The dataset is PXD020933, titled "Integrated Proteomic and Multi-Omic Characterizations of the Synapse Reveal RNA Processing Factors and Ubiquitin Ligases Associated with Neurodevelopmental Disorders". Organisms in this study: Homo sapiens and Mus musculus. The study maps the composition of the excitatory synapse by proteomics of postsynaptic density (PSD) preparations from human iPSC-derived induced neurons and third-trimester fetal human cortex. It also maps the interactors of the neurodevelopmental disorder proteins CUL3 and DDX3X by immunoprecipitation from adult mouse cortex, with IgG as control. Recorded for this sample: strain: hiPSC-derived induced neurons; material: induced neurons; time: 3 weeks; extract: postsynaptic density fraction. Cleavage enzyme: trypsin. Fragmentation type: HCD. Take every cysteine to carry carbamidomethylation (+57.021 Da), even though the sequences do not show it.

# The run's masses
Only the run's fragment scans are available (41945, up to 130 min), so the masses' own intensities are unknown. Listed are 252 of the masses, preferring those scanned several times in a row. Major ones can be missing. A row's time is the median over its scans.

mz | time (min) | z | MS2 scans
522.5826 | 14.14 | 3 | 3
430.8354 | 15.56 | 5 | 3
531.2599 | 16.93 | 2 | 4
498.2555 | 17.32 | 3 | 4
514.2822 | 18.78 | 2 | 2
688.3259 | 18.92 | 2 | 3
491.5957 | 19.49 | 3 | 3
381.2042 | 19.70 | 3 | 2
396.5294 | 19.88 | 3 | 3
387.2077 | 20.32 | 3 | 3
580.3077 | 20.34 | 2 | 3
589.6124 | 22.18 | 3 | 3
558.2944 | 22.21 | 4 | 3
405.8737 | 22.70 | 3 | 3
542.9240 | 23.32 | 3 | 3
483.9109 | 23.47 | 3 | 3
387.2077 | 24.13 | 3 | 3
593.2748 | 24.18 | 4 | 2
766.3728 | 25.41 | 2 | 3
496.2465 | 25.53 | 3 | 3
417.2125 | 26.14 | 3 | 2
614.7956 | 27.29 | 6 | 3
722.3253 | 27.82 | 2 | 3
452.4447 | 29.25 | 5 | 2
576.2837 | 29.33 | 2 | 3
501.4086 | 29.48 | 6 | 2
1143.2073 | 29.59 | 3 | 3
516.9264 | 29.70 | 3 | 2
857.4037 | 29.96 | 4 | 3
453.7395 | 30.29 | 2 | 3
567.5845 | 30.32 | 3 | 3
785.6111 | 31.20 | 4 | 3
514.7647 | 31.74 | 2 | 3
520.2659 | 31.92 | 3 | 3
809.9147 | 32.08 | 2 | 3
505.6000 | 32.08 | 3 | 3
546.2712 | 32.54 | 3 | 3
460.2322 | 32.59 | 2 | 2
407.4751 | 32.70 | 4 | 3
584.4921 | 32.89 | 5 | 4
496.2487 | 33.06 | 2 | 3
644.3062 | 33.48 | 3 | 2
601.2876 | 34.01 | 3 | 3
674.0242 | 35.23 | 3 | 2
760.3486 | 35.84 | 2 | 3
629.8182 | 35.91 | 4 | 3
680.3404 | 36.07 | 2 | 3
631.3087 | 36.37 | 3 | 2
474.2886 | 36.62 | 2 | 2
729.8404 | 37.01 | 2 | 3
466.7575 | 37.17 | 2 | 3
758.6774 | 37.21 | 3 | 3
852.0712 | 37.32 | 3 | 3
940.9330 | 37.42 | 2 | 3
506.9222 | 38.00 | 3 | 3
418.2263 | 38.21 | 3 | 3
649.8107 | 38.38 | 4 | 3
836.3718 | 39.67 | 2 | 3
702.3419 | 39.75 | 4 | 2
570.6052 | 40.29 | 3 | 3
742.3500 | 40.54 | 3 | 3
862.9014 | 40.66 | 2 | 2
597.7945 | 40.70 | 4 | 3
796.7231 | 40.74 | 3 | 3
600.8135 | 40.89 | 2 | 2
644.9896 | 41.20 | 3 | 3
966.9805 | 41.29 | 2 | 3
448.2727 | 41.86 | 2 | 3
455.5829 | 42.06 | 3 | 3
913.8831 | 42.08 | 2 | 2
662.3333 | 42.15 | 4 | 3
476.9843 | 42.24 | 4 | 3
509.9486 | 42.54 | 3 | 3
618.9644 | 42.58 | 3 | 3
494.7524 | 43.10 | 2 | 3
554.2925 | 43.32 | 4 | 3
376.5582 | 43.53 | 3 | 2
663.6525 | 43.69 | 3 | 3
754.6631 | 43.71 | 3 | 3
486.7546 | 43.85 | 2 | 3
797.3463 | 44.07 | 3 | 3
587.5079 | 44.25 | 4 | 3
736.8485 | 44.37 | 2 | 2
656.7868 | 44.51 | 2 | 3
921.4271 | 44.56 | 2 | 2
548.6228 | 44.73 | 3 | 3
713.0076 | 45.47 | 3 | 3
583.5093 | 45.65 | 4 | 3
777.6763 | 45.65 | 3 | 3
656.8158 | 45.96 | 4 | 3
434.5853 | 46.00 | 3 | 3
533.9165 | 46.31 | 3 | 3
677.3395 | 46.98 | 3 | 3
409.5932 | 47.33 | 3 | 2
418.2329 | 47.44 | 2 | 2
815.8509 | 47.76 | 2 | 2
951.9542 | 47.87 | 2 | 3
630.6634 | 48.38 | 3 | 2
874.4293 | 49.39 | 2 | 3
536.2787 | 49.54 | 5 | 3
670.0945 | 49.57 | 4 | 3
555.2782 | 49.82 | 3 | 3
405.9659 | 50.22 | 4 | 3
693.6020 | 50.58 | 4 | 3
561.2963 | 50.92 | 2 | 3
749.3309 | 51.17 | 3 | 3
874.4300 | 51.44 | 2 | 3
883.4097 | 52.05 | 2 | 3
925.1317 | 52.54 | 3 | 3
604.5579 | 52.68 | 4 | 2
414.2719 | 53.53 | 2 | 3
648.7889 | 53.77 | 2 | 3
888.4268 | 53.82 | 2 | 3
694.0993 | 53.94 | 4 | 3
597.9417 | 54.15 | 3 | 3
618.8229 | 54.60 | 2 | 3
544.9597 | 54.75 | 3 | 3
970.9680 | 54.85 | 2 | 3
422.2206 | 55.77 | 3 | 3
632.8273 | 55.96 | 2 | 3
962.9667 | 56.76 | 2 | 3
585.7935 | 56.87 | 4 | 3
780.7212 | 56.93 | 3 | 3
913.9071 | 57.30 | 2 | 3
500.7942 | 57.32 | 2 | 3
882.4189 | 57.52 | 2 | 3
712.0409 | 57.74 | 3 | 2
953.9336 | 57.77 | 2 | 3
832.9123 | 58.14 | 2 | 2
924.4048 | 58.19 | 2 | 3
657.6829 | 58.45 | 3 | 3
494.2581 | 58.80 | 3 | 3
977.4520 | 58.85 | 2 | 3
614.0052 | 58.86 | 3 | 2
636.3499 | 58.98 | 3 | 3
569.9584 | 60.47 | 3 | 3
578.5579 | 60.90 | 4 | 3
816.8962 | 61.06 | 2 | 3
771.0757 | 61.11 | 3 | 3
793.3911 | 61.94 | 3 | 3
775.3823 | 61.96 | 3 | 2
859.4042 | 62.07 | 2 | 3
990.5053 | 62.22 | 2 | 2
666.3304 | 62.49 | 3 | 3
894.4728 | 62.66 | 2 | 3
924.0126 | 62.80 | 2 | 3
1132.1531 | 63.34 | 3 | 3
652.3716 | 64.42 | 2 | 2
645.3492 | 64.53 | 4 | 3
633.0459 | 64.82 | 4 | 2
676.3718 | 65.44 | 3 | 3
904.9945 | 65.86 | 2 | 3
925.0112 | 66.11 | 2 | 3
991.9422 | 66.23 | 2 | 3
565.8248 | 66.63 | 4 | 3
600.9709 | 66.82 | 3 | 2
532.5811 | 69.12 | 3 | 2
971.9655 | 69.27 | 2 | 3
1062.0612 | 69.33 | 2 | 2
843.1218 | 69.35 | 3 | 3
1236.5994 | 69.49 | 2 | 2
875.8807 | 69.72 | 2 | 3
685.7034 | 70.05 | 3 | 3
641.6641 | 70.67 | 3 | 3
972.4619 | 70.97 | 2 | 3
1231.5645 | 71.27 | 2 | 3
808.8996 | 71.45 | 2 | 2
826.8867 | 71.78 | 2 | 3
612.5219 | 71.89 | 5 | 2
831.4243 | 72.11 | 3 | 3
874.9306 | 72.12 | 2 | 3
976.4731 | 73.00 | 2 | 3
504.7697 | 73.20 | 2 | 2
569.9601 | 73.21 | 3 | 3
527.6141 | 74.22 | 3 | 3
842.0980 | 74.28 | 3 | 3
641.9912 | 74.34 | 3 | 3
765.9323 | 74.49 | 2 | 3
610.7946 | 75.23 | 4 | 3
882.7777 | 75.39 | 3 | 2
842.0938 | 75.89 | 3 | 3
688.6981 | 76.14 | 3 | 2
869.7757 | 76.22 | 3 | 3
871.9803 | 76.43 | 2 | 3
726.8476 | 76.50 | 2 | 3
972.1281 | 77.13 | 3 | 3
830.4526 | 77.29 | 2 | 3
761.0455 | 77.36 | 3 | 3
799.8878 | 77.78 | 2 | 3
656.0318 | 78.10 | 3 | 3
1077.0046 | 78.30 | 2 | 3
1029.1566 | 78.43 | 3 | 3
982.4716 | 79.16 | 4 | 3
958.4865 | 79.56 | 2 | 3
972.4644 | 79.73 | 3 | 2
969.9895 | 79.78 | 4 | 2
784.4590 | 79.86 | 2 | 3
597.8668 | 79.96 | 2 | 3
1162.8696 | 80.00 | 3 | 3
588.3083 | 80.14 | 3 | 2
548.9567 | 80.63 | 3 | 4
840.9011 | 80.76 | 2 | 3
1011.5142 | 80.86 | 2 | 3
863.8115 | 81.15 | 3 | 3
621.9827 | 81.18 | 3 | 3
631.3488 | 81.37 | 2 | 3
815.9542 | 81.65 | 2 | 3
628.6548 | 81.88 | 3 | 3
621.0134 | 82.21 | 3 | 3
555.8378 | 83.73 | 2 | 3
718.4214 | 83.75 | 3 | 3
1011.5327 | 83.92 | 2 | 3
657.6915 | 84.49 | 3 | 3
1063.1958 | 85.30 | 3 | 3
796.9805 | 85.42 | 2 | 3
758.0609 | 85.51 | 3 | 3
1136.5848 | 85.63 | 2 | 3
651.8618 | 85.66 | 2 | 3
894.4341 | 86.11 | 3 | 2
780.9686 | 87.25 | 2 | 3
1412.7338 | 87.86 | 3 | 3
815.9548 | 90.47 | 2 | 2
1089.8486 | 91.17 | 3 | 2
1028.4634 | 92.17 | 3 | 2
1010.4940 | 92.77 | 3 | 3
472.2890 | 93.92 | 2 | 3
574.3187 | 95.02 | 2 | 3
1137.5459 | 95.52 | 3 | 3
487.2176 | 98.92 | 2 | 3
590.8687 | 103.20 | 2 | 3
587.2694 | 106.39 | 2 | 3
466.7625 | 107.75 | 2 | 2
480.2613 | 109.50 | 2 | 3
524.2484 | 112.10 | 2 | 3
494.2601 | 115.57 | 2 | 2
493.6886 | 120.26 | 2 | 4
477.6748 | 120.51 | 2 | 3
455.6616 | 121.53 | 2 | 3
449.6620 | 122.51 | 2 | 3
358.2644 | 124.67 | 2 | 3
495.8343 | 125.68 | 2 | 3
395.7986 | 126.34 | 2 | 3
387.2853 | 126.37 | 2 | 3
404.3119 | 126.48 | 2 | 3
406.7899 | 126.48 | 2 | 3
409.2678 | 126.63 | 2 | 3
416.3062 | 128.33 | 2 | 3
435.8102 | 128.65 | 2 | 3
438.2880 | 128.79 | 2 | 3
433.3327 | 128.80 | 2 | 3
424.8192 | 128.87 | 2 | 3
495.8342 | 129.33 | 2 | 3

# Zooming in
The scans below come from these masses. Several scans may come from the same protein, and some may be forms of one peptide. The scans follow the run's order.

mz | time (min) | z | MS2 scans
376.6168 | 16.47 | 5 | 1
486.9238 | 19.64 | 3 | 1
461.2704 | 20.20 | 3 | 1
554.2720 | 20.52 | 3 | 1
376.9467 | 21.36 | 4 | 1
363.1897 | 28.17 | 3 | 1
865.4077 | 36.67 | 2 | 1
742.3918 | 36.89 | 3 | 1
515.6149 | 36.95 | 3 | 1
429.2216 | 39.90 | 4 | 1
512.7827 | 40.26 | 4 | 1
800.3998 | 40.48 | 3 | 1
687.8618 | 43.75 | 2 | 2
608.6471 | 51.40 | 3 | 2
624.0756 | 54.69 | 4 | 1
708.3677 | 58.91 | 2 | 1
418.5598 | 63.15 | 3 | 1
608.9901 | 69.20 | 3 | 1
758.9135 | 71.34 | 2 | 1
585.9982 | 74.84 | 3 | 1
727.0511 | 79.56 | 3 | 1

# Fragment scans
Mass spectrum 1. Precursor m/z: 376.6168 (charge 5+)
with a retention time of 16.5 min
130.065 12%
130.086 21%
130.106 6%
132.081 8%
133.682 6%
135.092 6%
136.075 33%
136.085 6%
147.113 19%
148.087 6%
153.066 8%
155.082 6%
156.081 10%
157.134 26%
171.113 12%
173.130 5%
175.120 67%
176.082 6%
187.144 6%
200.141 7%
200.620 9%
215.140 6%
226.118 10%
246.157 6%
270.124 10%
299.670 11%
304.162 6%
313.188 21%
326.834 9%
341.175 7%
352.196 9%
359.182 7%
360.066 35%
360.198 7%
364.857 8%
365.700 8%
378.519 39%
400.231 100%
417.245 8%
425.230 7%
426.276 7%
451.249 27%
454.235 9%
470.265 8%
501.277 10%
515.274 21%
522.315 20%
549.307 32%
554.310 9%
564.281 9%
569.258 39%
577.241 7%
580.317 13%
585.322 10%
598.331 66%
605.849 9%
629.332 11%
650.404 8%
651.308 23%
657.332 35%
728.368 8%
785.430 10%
Candidate sequences:
1) AGSRPSTAKPSKIPTPQR (highly likely, 90%)
Peak assignments: [(175.12, "y1+"), (200.62, "y3++"), (299.67, "y5++"), (313.19, "int. KPS"), (400.23, "y3+"), (451.25, "b5-H2O+"), (501.28, "y4+"), (580.32, "y5-H2O+"), (598.33, "y5+"), (657.33, "b7+"), (728.37, "b8+")]

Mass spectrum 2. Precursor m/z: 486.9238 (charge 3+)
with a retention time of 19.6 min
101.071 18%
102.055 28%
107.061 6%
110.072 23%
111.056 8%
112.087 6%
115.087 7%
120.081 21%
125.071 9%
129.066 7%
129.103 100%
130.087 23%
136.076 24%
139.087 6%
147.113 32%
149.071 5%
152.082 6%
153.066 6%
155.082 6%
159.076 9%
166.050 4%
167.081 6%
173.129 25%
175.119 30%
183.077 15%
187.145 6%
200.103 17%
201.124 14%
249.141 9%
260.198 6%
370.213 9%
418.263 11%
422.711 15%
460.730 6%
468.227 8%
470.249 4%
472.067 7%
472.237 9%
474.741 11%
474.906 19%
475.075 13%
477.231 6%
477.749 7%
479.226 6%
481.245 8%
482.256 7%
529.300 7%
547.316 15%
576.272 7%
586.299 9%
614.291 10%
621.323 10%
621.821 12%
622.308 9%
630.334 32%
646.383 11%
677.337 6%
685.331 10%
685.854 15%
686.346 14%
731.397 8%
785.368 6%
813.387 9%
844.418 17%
Candidate sequences:
1) AQAREEQVEGTIK (almost certain, 99%)
Peak assignments: [(101.07, "imm(Q)"), (102.06, "imm(E)"), (112.09, "imm(R-NH3)"), (129.10, "y1-H2O+"), (130.09, "y1-NH3+"), (147.11, "y1+"), (183.08, "b2-NH3+"), (200.10, "b2+"), (201.12, "y4-NH3++"), (260.20, "y2+"), (418.26, "y4+"), (481.25, "p-NH3+++"), (529.30, "y5-H2O+"), (586.30, "y10-NH3++"), (621.32, "y11-H2O++"), (621.82, "y11-NH3++"), (630.33, "y11++"), (646.38, "y6+"), (685.33, "b6+"), (685.85, "y12-NH3++"), (813.39, "b7+")]

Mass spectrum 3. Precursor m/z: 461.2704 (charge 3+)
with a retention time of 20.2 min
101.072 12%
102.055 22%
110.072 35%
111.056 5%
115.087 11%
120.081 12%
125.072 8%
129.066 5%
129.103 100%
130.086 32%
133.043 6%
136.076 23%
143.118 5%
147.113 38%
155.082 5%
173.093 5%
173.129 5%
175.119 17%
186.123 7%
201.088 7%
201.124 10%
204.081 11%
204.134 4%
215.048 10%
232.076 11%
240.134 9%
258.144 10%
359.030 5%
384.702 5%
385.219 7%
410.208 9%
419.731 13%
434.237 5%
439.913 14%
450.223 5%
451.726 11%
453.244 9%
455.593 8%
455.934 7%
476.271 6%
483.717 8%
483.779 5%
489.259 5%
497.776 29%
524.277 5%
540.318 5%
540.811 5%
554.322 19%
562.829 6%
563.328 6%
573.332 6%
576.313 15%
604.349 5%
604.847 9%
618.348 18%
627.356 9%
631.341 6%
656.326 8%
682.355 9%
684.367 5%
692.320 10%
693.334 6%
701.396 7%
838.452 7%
Candidate sequences:
1) GLSFFKSALRQK (highly likely, 90%)
Peak assignments: [(101.07, "imm(Q)"), (120.08, "imm(F)"), (129.10, "y1-H2O+"), (130.09, "y1-NH3+"), (143.12, "a2+"), (147.11, "y1+"), (240.13, "b3-H2O+"), (258.14, "b3+"), (419.73, "b8++"), (455.59, "p-NH3+++"), (476.27, "b9++"), (554.32, "b10++"), (562.83, "y9++"), (563.33, "y9++ iso1"), (618.35, "b11++"), (838.45, "b8+")]

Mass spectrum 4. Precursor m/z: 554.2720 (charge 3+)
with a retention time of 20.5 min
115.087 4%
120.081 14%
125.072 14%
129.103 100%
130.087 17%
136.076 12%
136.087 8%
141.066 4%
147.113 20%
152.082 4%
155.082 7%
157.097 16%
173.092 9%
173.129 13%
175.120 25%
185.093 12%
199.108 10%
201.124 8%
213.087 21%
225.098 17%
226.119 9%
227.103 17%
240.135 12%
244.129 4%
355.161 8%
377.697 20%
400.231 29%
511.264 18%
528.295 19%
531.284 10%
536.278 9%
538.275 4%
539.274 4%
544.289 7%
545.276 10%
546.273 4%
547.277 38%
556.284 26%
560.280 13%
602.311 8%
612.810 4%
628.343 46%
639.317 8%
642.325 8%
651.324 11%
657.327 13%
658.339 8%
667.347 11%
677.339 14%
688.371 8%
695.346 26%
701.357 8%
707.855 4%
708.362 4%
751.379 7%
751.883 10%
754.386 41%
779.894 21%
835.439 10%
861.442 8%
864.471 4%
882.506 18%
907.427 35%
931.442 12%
Candidate sequences:
1) AGRPEPSPDPEQPAGR (highly likely, 90%)
Peak assignments: [(175.12, "y1+"), (226.12, "int. PAG"), (355.16, "int. PEQ"), (377.70, "y7++"), (400.23, "y4+"), (511.26, "b5+"), (528.30, "y5+"), (639.32, "y6-H2O+"), (657.33, "y6+"), (677.34, "b7-H2O+"), (695.35, "b7+"), (754.39, "y7+"), (907.43, "b9+")]
Apparently also in the isolation window: VGSLDNAHHVPGGGNVK, charge 3, m/z 553.29; its peaks: y1+ 147.11, b2+ 157.10, b3+ 244.13, y7+ 628.34, y9+ 864.47, b9+ 931.44

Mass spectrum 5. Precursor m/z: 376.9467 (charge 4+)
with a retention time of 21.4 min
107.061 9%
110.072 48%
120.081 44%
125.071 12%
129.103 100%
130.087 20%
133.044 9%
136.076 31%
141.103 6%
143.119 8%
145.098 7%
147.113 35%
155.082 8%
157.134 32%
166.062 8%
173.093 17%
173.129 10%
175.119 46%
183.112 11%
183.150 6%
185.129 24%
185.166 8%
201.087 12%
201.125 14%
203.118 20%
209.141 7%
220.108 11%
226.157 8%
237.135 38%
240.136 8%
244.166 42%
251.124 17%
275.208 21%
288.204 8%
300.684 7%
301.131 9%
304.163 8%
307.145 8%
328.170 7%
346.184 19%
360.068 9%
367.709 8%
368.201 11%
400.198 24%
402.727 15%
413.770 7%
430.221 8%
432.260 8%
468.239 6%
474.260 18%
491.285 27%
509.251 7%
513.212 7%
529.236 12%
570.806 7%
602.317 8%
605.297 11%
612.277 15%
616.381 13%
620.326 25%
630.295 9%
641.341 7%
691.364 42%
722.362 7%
Candidate sequences:
1) VHYETALAESEKK (almost certain, 99%)
Peak assignments: [(110.07, "imm(H)"), (129.10, "y1-H2O+"), (130.09, "y1-NH3+"), (136.08, "imm(Y)"), (147.11, "y1+"), (209.14, "a2+"), (237.14, "b2+"), (275.21, "y2+"), (346.18, "y6++"), (400.20, "b3+"), (402.73, "y7++"), (474.26, "y4-NH3+"), (491.29, "y4+"), (529.24, "b4+"), (602.32, "y5-H2O+"), (612.28, "b5-H2O+"), (620.33, "y5+"), (630.30, "b5+"), (691.36, "y6+")]

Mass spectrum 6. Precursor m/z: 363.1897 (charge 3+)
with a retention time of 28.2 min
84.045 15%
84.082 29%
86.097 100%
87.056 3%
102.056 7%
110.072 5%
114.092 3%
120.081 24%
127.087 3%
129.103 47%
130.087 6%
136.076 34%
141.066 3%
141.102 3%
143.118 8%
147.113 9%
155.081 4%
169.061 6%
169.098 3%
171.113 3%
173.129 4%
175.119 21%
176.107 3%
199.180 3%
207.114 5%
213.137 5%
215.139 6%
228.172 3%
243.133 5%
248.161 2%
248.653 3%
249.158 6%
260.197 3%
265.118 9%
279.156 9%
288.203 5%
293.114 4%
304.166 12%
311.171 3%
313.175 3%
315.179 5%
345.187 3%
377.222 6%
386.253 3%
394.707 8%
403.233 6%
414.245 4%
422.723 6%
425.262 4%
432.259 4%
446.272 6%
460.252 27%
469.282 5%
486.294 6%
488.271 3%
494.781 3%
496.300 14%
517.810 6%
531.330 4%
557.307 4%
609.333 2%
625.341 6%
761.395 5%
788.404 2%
Candidate sequences:
1) EGIYEAHIR (almost certain, 99%)
Peak assignments: [(84.05, "imm(E-H2O)"), (86.10, "imm(L/I)"), (102.06, "a1+"), (110.07, "imm(H)"), (136.08, "imm(Y)"), (143.12, "int. GI-CO"), (169.06, "b2-H2O+"), (171.11, "int. GI"), (175.12, "y1+"), (213.14, "y3++"), (248.65, "y4++"), (265.12, "int. YE-CO"), (288.20, "y2+"), (293.11, "int. YE"), (304.17, "y5-H2O++"), (313.18, "y5++"), (394.71, "y6++"), (425.26, "y3+"), (496.30, "y4+"), (625.34, "y5+"), (788.40, "y6+")]
Apparently also in the isolation window: VKVFGPGVER, charge 3, m/z 363.21; its peaks: b2+ 228.17, y3+ 403.23, y4+ 460.25, b5+ 531.33, y5+ 557.31, y7+ 761.40

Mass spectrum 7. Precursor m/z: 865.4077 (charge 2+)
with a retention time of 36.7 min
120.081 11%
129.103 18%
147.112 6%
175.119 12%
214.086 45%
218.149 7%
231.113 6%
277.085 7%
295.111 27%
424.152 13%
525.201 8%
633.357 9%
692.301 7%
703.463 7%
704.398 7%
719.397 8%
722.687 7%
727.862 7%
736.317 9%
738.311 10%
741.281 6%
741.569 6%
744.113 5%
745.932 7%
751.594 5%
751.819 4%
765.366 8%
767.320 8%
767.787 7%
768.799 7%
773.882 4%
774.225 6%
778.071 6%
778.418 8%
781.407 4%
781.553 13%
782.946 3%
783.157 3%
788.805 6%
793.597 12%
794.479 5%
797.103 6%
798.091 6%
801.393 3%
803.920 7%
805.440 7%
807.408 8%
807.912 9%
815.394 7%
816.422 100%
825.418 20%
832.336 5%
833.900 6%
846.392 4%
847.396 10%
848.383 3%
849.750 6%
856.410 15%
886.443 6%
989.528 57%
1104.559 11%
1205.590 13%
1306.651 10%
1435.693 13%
Candidate sequences:
1) FM[+15.9949]ETTDPSTASSLQAK (highly likely, 90%)
Peak assignments: [(120.08, "imm(F)"), (129.10, "y1-H2O+"), (147.11, "y1+"), (218.15, "y2+"), (231.11, "b2-CH4SO+"), (295.11, "b2+"), (424.15, "b3+"), (525.20, "b4+"), (633.36, "y6+"), (704.40, "y7+"), (741.28, "b6+"), (805.44, "y8+"), (856.41, "p-H2O++"), (989.53, "y10+"), (1104.56, "y11+"), (1205.59, "y12+"), (1306.65, "y13+"), (1435.69, "y14+")]

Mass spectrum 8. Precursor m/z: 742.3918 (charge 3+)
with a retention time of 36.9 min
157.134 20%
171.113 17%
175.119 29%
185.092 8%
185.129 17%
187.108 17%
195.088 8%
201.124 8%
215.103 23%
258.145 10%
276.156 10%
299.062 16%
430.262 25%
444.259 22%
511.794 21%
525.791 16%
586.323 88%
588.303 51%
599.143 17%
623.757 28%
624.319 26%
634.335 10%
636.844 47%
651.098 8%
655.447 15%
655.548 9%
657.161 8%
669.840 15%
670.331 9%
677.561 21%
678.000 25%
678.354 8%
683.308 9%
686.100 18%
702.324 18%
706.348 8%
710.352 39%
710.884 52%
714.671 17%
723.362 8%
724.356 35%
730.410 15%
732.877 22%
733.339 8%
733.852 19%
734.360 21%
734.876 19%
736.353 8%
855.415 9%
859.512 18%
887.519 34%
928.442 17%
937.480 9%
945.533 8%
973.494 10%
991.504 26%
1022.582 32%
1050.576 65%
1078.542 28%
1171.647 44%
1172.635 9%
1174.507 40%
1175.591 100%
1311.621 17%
Candidate sequences:
1) KRFPASSLYPSGSQTQIETK (about even, 55%)
Peak assignments: [(444.26, "b8++"), (525.79, "b9++"), (588.30, "y11++"), (669.84, "y12++"), (859.51, "a8+"), (887.52, "b8+"), (973.49, "y9-H2O+"), (991.50, "y9+"), (1022.58, "a9+"), (1050.58, "b9+"), (1078.54, "y10+"), (1175.59, "y11+")]

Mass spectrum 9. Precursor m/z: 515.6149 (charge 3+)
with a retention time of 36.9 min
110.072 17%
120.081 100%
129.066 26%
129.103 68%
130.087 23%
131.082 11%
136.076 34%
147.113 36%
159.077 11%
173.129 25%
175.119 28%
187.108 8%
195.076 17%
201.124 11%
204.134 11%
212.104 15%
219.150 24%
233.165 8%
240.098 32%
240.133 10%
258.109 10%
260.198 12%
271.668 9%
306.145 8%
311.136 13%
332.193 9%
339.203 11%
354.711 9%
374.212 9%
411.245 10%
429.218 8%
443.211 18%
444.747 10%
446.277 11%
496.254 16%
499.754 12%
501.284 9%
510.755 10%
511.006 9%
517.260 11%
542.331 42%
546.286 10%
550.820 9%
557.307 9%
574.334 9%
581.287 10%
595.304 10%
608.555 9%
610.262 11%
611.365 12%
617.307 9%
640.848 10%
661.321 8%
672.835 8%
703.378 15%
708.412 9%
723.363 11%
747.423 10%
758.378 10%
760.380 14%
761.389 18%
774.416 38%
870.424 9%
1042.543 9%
Candidate sequences:
1) VFQKEEIEPLQGK (almost certain, 99%)
Peak assignments: [(120.08, "imm(F)"), (129.10, "y1-H2O+"), (130.09, "y1-NH3+"), (147.11, "y1+"), (187.11, "y2-NH3+"), (204.13, "y2+"), (219.15, "a2+"), (271.67, "y5++"), (332.19, "y3+"), (339.20, "int. PLQ"), (542.33, "y5+"), (640.85, "y11-H2O++"), (761.39, "b6+"), (1042.54, "y9+")]

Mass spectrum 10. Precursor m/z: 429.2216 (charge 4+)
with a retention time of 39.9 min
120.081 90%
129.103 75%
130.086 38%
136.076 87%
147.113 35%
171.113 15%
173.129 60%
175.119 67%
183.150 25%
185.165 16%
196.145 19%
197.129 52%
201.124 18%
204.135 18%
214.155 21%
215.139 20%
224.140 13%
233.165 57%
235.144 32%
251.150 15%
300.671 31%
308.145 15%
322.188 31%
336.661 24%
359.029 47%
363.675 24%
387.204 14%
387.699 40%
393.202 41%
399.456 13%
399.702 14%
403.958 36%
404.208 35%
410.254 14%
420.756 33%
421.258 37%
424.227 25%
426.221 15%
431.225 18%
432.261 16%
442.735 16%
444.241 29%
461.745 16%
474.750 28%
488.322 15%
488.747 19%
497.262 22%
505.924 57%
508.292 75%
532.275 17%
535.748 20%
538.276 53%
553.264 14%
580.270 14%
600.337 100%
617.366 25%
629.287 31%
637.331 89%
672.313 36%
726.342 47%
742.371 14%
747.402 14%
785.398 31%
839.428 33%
Candidate sequences:
1) TPLERDDLHESVFR (almost certain, 99%)
Peak assignments: [(120.08, "imm(F)"), (171.11, "a2+"), (175.12, "y1+"), (322.19, "y2+"), (387.70, "y6++"), (403.96, "y13++++"), (404.21, "y13++++ iso1"), (421.26, "y3+"), (444.24, "y7++"), (505.92, "y12+++"), (508.29, "y4+"), (538.28, "y13+++"), (637.33, "y5+"), (726.34, "int. PLERDD")]

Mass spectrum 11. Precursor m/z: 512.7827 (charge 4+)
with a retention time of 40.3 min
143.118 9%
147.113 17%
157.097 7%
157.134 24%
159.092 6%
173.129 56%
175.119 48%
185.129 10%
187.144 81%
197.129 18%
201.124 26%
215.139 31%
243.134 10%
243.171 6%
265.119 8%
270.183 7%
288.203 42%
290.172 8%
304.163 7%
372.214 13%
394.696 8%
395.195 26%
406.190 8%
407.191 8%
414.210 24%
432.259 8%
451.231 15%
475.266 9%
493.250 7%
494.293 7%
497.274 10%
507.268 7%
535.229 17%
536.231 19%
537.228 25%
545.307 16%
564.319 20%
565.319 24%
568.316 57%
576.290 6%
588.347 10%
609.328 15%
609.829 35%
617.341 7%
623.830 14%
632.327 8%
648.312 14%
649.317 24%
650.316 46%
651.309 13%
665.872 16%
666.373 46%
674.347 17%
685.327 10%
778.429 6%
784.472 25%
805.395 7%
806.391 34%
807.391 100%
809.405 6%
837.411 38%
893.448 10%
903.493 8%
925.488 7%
Candidate sequences:
1) RAADPSSLQSHIPVLDKGR isolated at M+1 (less likely, 35%)
Peak assignments: [(159.09, "y4+++"), (175.12, "y1+"), (414.21, "b4+"), (475.27, "y4+"), (493.25, "b5-H2O+"), (545.31, "y15+++"), (588.35, "y5+"), (632.33, "b12++"), (685.33, "b7+"), (784.47, "y7+")]

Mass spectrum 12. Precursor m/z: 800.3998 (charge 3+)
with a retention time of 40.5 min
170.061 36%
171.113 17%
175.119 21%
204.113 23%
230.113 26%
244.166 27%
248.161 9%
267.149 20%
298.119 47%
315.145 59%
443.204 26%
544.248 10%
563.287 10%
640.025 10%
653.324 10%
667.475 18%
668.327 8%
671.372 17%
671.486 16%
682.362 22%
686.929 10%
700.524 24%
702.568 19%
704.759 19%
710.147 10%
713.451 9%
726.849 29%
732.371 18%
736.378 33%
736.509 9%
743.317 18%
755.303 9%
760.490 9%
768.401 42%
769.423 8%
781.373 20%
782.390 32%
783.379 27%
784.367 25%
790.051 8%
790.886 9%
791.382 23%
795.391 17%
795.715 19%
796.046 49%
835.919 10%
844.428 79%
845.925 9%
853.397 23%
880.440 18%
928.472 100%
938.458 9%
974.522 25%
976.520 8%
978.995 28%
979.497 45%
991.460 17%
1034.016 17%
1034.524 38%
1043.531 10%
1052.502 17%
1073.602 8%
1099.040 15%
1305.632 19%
Candidate sequences:
1) WQQTPAPTDTEAVKTQVEQNK (highly likely, 90%)
Peak assignments: [(298.12, "b2-NH3+"), (315.15, "b2+"), (443.20, "b3+"), (544.25, "b4+"), (736.38, "y13-H2O++"), (791.38, "b7-H2O+"), (835.92, "y15-NH3++"), (844.43, "y15++"), (928.47, "y17++"), (974.52, "y8+"), (979.00, "y18++"), (979.50, "y18++ iso1"), (1034.02, "y19-H2O++"), (1034.52, "y19-H2O++ iso1"), (1073.60, "y9+")]

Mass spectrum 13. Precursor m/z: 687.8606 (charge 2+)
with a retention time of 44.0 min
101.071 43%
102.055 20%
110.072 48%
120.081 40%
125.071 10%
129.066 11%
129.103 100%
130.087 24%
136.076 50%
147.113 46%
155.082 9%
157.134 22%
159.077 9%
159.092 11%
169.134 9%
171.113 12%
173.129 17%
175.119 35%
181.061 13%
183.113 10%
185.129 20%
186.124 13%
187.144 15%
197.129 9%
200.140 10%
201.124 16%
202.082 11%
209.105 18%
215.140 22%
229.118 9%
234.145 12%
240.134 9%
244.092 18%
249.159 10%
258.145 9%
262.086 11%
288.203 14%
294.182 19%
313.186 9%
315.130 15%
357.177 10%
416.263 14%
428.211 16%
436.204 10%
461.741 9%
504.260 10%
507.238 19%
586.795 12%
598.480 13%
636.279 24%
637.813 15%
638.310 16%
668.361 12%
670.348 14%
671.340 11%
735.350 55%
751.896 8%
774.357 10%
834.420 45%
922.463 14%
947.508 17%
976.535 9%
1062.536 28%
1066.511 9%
Candidate sequences:
1) LAQDLVVEASDSK (almost certain, 99%)
Peak assignments: [(101.07, "imm(Q)"), (102.06, "imm(E)"), (129.10, "y1-H2O+"), (130.09, "y1-NH3+"), (147.11, "y1+"), (157.13, "a2+"), (185.13, "b2+"), (234.15, "y2+"), (313.19, "b3+"), (315.13, "int. AQD"), (357.18, "int. QDL"), (428.21, "b4+"), (436.20, "y4+"), (507.24, "y5+"), (586.80, "y11-H2O++"), (636.28, "y6+"), (735.35, "y7+"), (834.42, "y8+"), (947.51, "y9+"), (1062.54, "y10+")]

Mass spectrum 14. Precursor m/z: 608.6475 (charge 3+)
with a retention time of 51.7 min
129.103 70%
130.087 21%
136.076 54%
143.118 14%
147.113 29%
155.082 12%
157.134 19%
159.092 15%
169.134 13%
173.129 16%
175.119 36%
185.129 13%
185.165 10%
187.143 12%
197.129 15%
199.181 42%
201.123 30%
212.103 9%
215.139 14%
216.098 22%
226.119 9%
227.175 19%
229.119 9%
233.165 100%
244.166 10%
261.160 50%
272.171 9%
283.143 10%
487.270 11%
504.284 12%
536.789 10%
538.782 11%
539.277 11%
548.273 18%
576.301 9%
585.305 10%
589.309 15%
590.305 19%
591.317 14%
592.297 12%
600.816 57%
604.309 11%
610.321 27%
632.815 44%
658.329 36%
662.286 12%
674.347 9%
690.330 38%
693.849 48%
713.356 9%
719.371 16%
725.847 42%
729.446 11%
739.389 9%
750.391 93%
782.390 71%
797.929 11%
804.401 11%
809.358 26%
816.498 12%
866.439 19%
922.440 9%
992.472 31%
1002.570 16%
Candidate sequences:
1) FILADGASQGM[+15.9949]AAFRPR (highly likely, 90%)
Peak assignments: [(175.12, "y1+"), (216.10, "int. GAS"), (233.17, "a2+"), (261.16, "b2+"), (272.17, "y2+"), (600.82, "y12-CH4SO++"), (604.31, "y11++"), (632.82, "y12++"), (658.33, "y13-CH4SO++"), (690.33, "y13++"), (693.85, "y14-CH4SO++"), (725.85, "y14++"), (750.39, "y15-CH4SO++"), (782.39, "y15++")]

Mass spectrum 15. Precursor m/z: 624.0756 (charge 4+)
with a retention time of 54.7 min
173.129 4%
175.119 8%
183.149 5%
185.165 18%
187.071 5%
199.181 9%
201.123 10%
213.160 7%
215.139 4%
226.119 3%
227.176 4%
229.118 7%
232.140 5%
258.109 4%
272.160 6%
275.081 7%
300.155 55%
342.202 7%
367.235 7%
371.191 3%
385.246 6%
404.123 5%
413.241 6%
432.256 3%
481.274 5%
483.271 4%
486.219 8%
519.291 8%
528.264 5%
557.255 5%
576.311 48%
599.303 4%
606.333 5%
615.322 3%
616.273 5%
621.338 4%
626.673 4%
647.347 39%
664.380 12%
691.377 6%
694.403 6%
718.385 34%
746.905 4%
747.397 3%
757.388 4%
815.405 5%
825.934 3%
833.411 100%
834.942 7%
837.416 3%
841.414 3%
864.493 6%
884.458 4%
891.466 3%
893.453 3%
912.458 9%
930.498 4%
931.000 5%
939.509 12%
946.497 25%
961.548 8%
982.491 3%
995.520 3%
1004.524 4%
Candidate sequences:
1) LVNCEPIGTQASKLEEQIAQHK (about even, 60%)
Peak assignments: [(185.17, "a2+"), (213.16, "b2+"), (483.27, "y4+"), (616.27, "b5+"), (626.67, "y17+++"), (647.35, "y11-NH3++"), (691.38, "y12++"), (746.91, "y13-NH3++"), (747.40, "b14-H2O++"), (825.93, "y15-NH3++"), (930.50, "y17-H2O++"), (931.00, "y17-NH3++"), (939.51, "y17++"), (982.49, "y8+"), (995.52, "y18-NH3++")]
Apparently also in the isolation window: LIDRNDNAPSIGFVSVR, charge 3, m/z 625.00; its peaks: y1+ 175.12, b2+ 227.18, b3+ 342.20, y6+ 664.38, b7+ 841.41, y8+ 864.49, b8+ 912.46, y9+ 961.55

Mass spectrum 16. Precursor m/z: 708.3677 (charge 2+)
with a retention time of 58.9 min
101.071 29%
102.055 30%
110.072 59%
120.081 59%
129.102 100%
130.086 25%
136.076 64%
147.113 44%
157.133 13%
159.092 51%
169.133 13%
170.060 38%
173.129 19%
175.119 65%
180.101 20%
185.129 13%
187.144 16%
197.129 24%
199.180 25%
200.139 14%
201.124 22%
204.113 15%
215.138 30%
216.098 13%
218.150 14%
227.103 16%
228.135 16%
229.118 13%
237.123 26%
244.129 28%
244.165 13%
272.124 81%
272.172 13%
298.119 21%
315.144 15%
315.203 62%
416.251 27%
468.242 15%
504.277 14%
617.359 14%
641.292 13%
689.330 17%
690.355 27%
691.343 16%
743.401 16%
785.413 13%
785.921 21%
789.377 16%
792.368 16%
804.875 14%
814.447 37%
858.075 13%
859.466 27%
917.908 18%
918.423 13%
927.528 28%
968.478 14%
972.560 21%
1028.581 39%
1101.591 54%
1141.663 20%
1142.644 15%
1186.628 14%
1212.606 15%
Candidate sequences:
1) WQELNQLTIDR (almost certain, 99%)
Peak assignments: [(101.07, "imm(Q)"), (102.06, "imm(E)"), (159.09, "imm(W)"), (175.12, "y1+"), (298.12, "b2-NH3+"), (315.14, "b2+"), (504.28, "y4+"), (617.36, "y5+"), (859.47, "y7+"), (972.56, "y8+"), (1101.59, "y9+"), (1212.61, "y10-NH3+")]

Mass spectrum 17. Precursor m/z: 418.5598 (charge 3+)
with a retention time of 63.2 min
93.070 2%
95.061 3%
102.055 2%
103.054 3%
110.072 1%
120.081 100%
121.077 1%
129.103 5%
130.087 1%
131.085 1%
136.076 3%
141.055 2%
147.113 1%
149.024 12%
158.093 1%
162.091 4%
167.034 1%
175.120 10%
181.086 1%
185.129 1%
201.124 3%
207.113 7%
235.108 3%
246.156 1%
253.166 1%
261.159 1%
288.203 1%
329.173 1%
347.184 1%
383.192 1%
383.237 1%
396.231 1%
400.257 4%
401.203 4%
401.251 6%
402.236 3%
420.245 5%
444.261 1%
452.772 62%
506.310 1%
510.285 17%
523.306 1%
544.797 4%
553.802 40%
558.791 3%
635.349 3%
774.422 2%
Candidate sequences:
1) FSDLRELFAR (almost certain, 99%)
Peak assignments: [(102.06, "imm(E)"), (120.08, "imm(F)"), (158.09, "y1-NH3+"), (175.12, "y1+"), (207.11, "a2+"), (235.11, "b2+"), (246.16, "y2+"), (261.16, "int. LF"), (396.23, "y6++"), (444.26, "y7-NH3++"), (452.77, "y7++"), (506.31, "y4+"), (510.29, "y8++"), (544.80, "y9-H2O++"), (553.80, "y9++"), (635.35, "y5+"), (774.42, "y6-NH3+")]

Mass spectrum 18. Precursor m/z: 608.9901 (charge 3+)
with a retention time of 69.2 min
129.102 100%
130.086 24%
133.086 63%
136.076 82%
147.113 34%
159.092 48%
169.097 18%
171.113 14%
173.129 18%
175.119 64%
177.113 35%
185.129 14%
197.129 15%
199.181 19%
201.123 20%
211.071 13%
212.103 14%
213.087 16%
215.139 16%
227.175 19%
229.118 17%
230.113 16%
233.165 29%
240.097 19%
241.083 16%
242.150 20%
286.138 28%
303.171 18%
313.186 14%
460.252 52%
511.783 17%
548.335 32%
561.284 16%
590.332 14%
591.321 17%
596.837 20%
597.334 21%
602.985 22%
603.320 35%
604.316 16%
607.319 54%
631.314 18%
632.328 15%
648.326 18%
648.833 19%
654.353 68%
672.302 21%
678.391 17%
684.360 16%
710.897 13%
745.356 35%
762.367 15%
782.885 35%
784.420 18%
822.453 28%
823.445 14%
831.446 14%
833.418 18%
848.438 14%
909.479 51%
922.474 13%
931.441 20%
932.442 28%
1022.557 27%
Candidate sequences:
1) QEFIDGILSSKFPTSR (almost certain, 99%)
Peak assignments: [(175.12, "y1+"), (230.11, "a2+"), (240.10, "b2-H2O+"), (241.08, "b2-NH3+"), (286.14, "int. IDG"), (460.25, "y4+"), (511.78, "y9++"), (596.84, "y11++"), (597.33, "y11++ iso1"), (602.99, "p-H2O+++"), (603.32, "p-NH3+++"), (607.32, "y5+"), (654.35, "y12++"), (672.30, "b6-H2O+"), (710.90, "y13++"), (784.42, "y14++"), (822.45, "y7+"), (909.48, "y8+"), (1022.56, "y9+")]

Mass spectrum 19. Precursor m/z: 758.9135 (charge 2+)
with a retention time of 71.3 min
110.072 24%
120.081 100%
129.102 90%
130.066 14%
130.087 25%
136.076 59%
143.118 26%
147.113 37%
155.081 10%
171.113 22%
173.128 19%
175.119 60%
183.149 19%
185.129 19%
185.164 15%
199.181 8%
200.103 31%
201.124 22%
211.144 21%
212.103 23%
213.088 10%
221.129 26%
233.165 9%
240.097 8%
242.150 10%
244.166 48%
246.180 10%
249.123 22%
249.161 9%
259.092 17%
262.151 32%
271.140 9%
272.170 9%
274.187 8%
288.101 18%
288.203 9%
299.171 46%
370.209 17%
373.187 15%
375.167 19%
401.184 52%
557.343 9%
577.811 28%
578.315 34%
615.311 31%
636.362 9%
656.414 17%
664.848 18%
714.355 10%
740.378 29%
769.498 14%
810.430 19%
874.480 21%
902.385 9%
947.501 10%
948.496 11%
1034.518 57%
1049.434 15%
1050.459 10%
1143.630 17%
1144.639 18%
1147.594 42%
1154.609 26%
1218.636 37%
Candidate sequences:
1) VAQALCEDLSALVK (highly likely, 90%)
Peak assignments: [(129.10, "y1-H2O+"), (130.09, "y1-NH3+"), (143.12, "a2+"), (147.11, "y1+"), (171.11, "b2+"), (246.18, "y2+"), (271.14, "int. AQA"), (299.17, "b3+"), (370.21, "b4+"), (664.85, "y12-H2O++"), (874.48, "y8+"), (1034.52, "y9+"), (1147.59, "y10+"), (1218.64, "y11+")]

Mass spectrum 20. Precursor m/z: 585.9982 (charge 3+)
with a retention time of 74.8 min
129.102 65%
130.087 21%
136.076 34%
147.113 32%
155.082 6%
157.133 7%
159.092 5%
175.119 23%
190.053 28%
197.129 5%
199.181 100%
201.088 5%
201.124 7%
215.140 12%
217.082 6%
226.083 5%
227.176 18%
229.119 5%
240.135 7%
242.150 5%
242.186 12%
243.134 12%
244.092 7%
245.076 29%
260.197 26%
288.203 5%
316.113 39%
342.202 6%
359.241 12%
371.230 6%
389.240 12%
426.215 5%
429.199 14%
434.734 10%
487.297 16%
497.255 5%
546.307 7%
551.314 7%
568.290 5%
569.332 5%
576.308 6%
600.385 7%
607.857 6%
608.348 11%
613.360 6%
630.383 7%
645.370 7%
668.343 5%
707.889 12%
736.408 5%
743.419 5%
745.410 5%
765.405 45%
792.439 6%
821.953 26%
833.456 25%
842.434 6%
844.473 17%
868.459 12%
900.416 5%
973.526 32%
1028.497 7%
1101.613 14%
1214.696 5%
Candidate sequences:
1) LLDEALKEVDQIELK (almost certain, 99%)
Peak assignments: [(129.10, "y1-H2O+"), (130.09, "y1-NH3+"), (147.11, "y1+"), (199.18, "a2+"), (201.09, "int. EA"), (201.12, "int. LD-CO"), (215.14, "int. IE-CO"), (217.08, "int. DE-CO"), (227.18, "b2+"), (229.12, "int. LD"), (242.15, "int. QI"), (242.19, "y2-H2O+"), (243.13, "int. IE"), (244.09, "int. DQ"), (245.08, "int. DE"), (260.20, "y2+"), (316.11, "int. DEA"), (342.20, "b3+"), (371.23, "y3-H2O+"), (389.24, "y3+"), (429.20, "int. LDEA"), (551.31, "y9++"), (607.86, "y10++"), (613.36, "y5-NH3+"), (630.38, "y5+"), (707.89, "y12++"), (745.41, "y6+"), (765.41, "y13++"), (821.95, "y14++"), (844.47, "y7+"), (973.53, "y8+"), (1101.61, "y9+"), (1214.70, "y10+")]

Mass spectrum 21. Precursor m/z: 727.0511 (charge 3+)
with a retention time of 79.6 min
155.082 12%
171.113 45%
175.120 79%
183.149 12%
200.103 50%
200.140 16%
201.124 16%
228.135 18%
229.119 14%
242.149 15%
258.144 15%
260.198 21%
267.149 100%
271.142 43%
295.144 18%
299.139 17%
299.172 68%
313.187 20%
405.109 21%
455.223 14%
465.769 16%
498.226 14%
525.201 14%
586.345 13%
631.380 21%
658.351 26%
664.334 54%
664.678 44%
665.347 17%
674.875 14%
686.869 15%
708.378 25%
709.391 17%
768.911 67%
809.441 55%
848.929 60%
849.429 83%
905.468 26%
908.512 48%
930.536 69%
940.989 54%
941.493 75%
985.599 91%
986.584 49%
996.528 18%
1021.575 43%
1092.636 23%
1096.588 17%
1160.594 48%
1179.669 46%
Compared with scan 19, the neutral mass is about 662.32 Da heavier. Shared peaks include that scan's b2+ and b3+. Moved by the same mass: that scan's y1+ to 809.44 (y6+ here), y2+ to 908.51 (y7+ here).
Candidate sequences:
1) VAQALCEDLSALVKEEYLK (almost certain, 99%)
Peak assignments: [(171.11, "b2+"), (260.20, "y2+"), (271.14, "int. AQA"), (299.17, "b3+"), (313.19, "int. QAL"), (405.11, "int. CED"), (768.91, "y13++"), (809.44, "y6+"), (848.93, "y14++"), (849.43, "y14++ iso1"), (905.47, "y15++"), (908.51, "y7+"), (940.99, "y16++"), (941.49, "y16++ iso1"), (1092.64, "y9+"), (1179.67, "y10+")]

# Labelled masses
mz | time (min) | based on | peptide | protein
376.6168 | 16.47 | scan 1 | AGSRPSTAKPSKIPTPQR | DST
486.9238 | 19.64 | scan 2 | AQAREEQVEGTIK | DST
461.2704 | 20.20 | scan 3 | GLSFFKSALRQK | USP31
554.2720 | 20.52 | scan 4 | AGRPEPSPDPEQPAGR | USP31
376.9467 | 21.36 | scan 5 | VHYETALAESEKK | DST
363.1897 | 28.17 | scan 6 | EGIYEAHIR | CLCN3
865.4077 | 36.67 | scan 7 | FM[+15.9949]ETTDPSTASSLQAK | DST
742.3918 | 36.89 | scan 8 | KRFPASSLYPSGSQTQIETK (uncertain) | DST, if the peptide is right
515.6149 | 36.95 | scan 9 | VFQKEEIEPLQGK | DST
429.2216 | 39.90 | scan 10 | TPLERDDLHESVFR | DST
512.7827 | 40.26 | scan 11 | RAADPSSLQSHIPVLDKGR isolated at M+1 (only a guess) | DST, if the peptide is right
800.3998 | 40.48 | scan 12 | WQQTPAPTDTEAVKTQVEQNK | DST
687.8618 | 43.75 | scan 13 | LAQDLVVEASDSK | DST
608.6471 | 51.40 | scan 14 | FILADGASQGM[+15.9949]AAFRPR | DST
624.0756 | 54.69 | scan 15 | LVNCEPIGTQASKLEEQIAQHK (uncertain) | DST, if the peptide is right
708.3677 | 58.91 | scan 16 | WQELNQLTIDR | DST
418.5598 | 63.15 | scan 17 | FSDLRELFAR | EXOC1
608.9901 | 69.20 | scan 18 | QEFIDGILSSKFPTSR | DST
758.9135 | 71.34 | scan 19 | VAQALCEDLSALVK | DST
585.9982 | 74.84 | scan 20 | LLDEALKEVDQIELK | EXOC1
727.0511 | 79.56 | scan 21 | VAQALCEDLSALVKEEYLK | DST

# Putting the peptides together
- Scans 1, 2, 5, 7, 9, 10, 12, 13, 14, 16, 18, 19 and 21: 13 peptides of Dystonin (DST, Q03001). These scans cover residues 1092-1105, 3902-3914, 4224-4239, 4539-4559, 4606-4616, 4795-4813, 5124-5136, 5269-5281, 5326-5338, 7220-7235, 7388-7404 and 7540-7557 of its 7570 residues. Scans 8, 11 and 15 may belong here too.
- Scans 3 and 4: 2 peptides of Ubiquitin carboxyl-terminal hydrolase 31 (USP31, Q70CQ4). These scans cover residues 163-178 and 1225-1236 of its 1352 residues.
- Scans 17 and 20: 2 peptides of Exocyst complex component 1 (EXOC1, Q9NV70). These scans cover residues 220-234 and 336-345 of its 894 residues.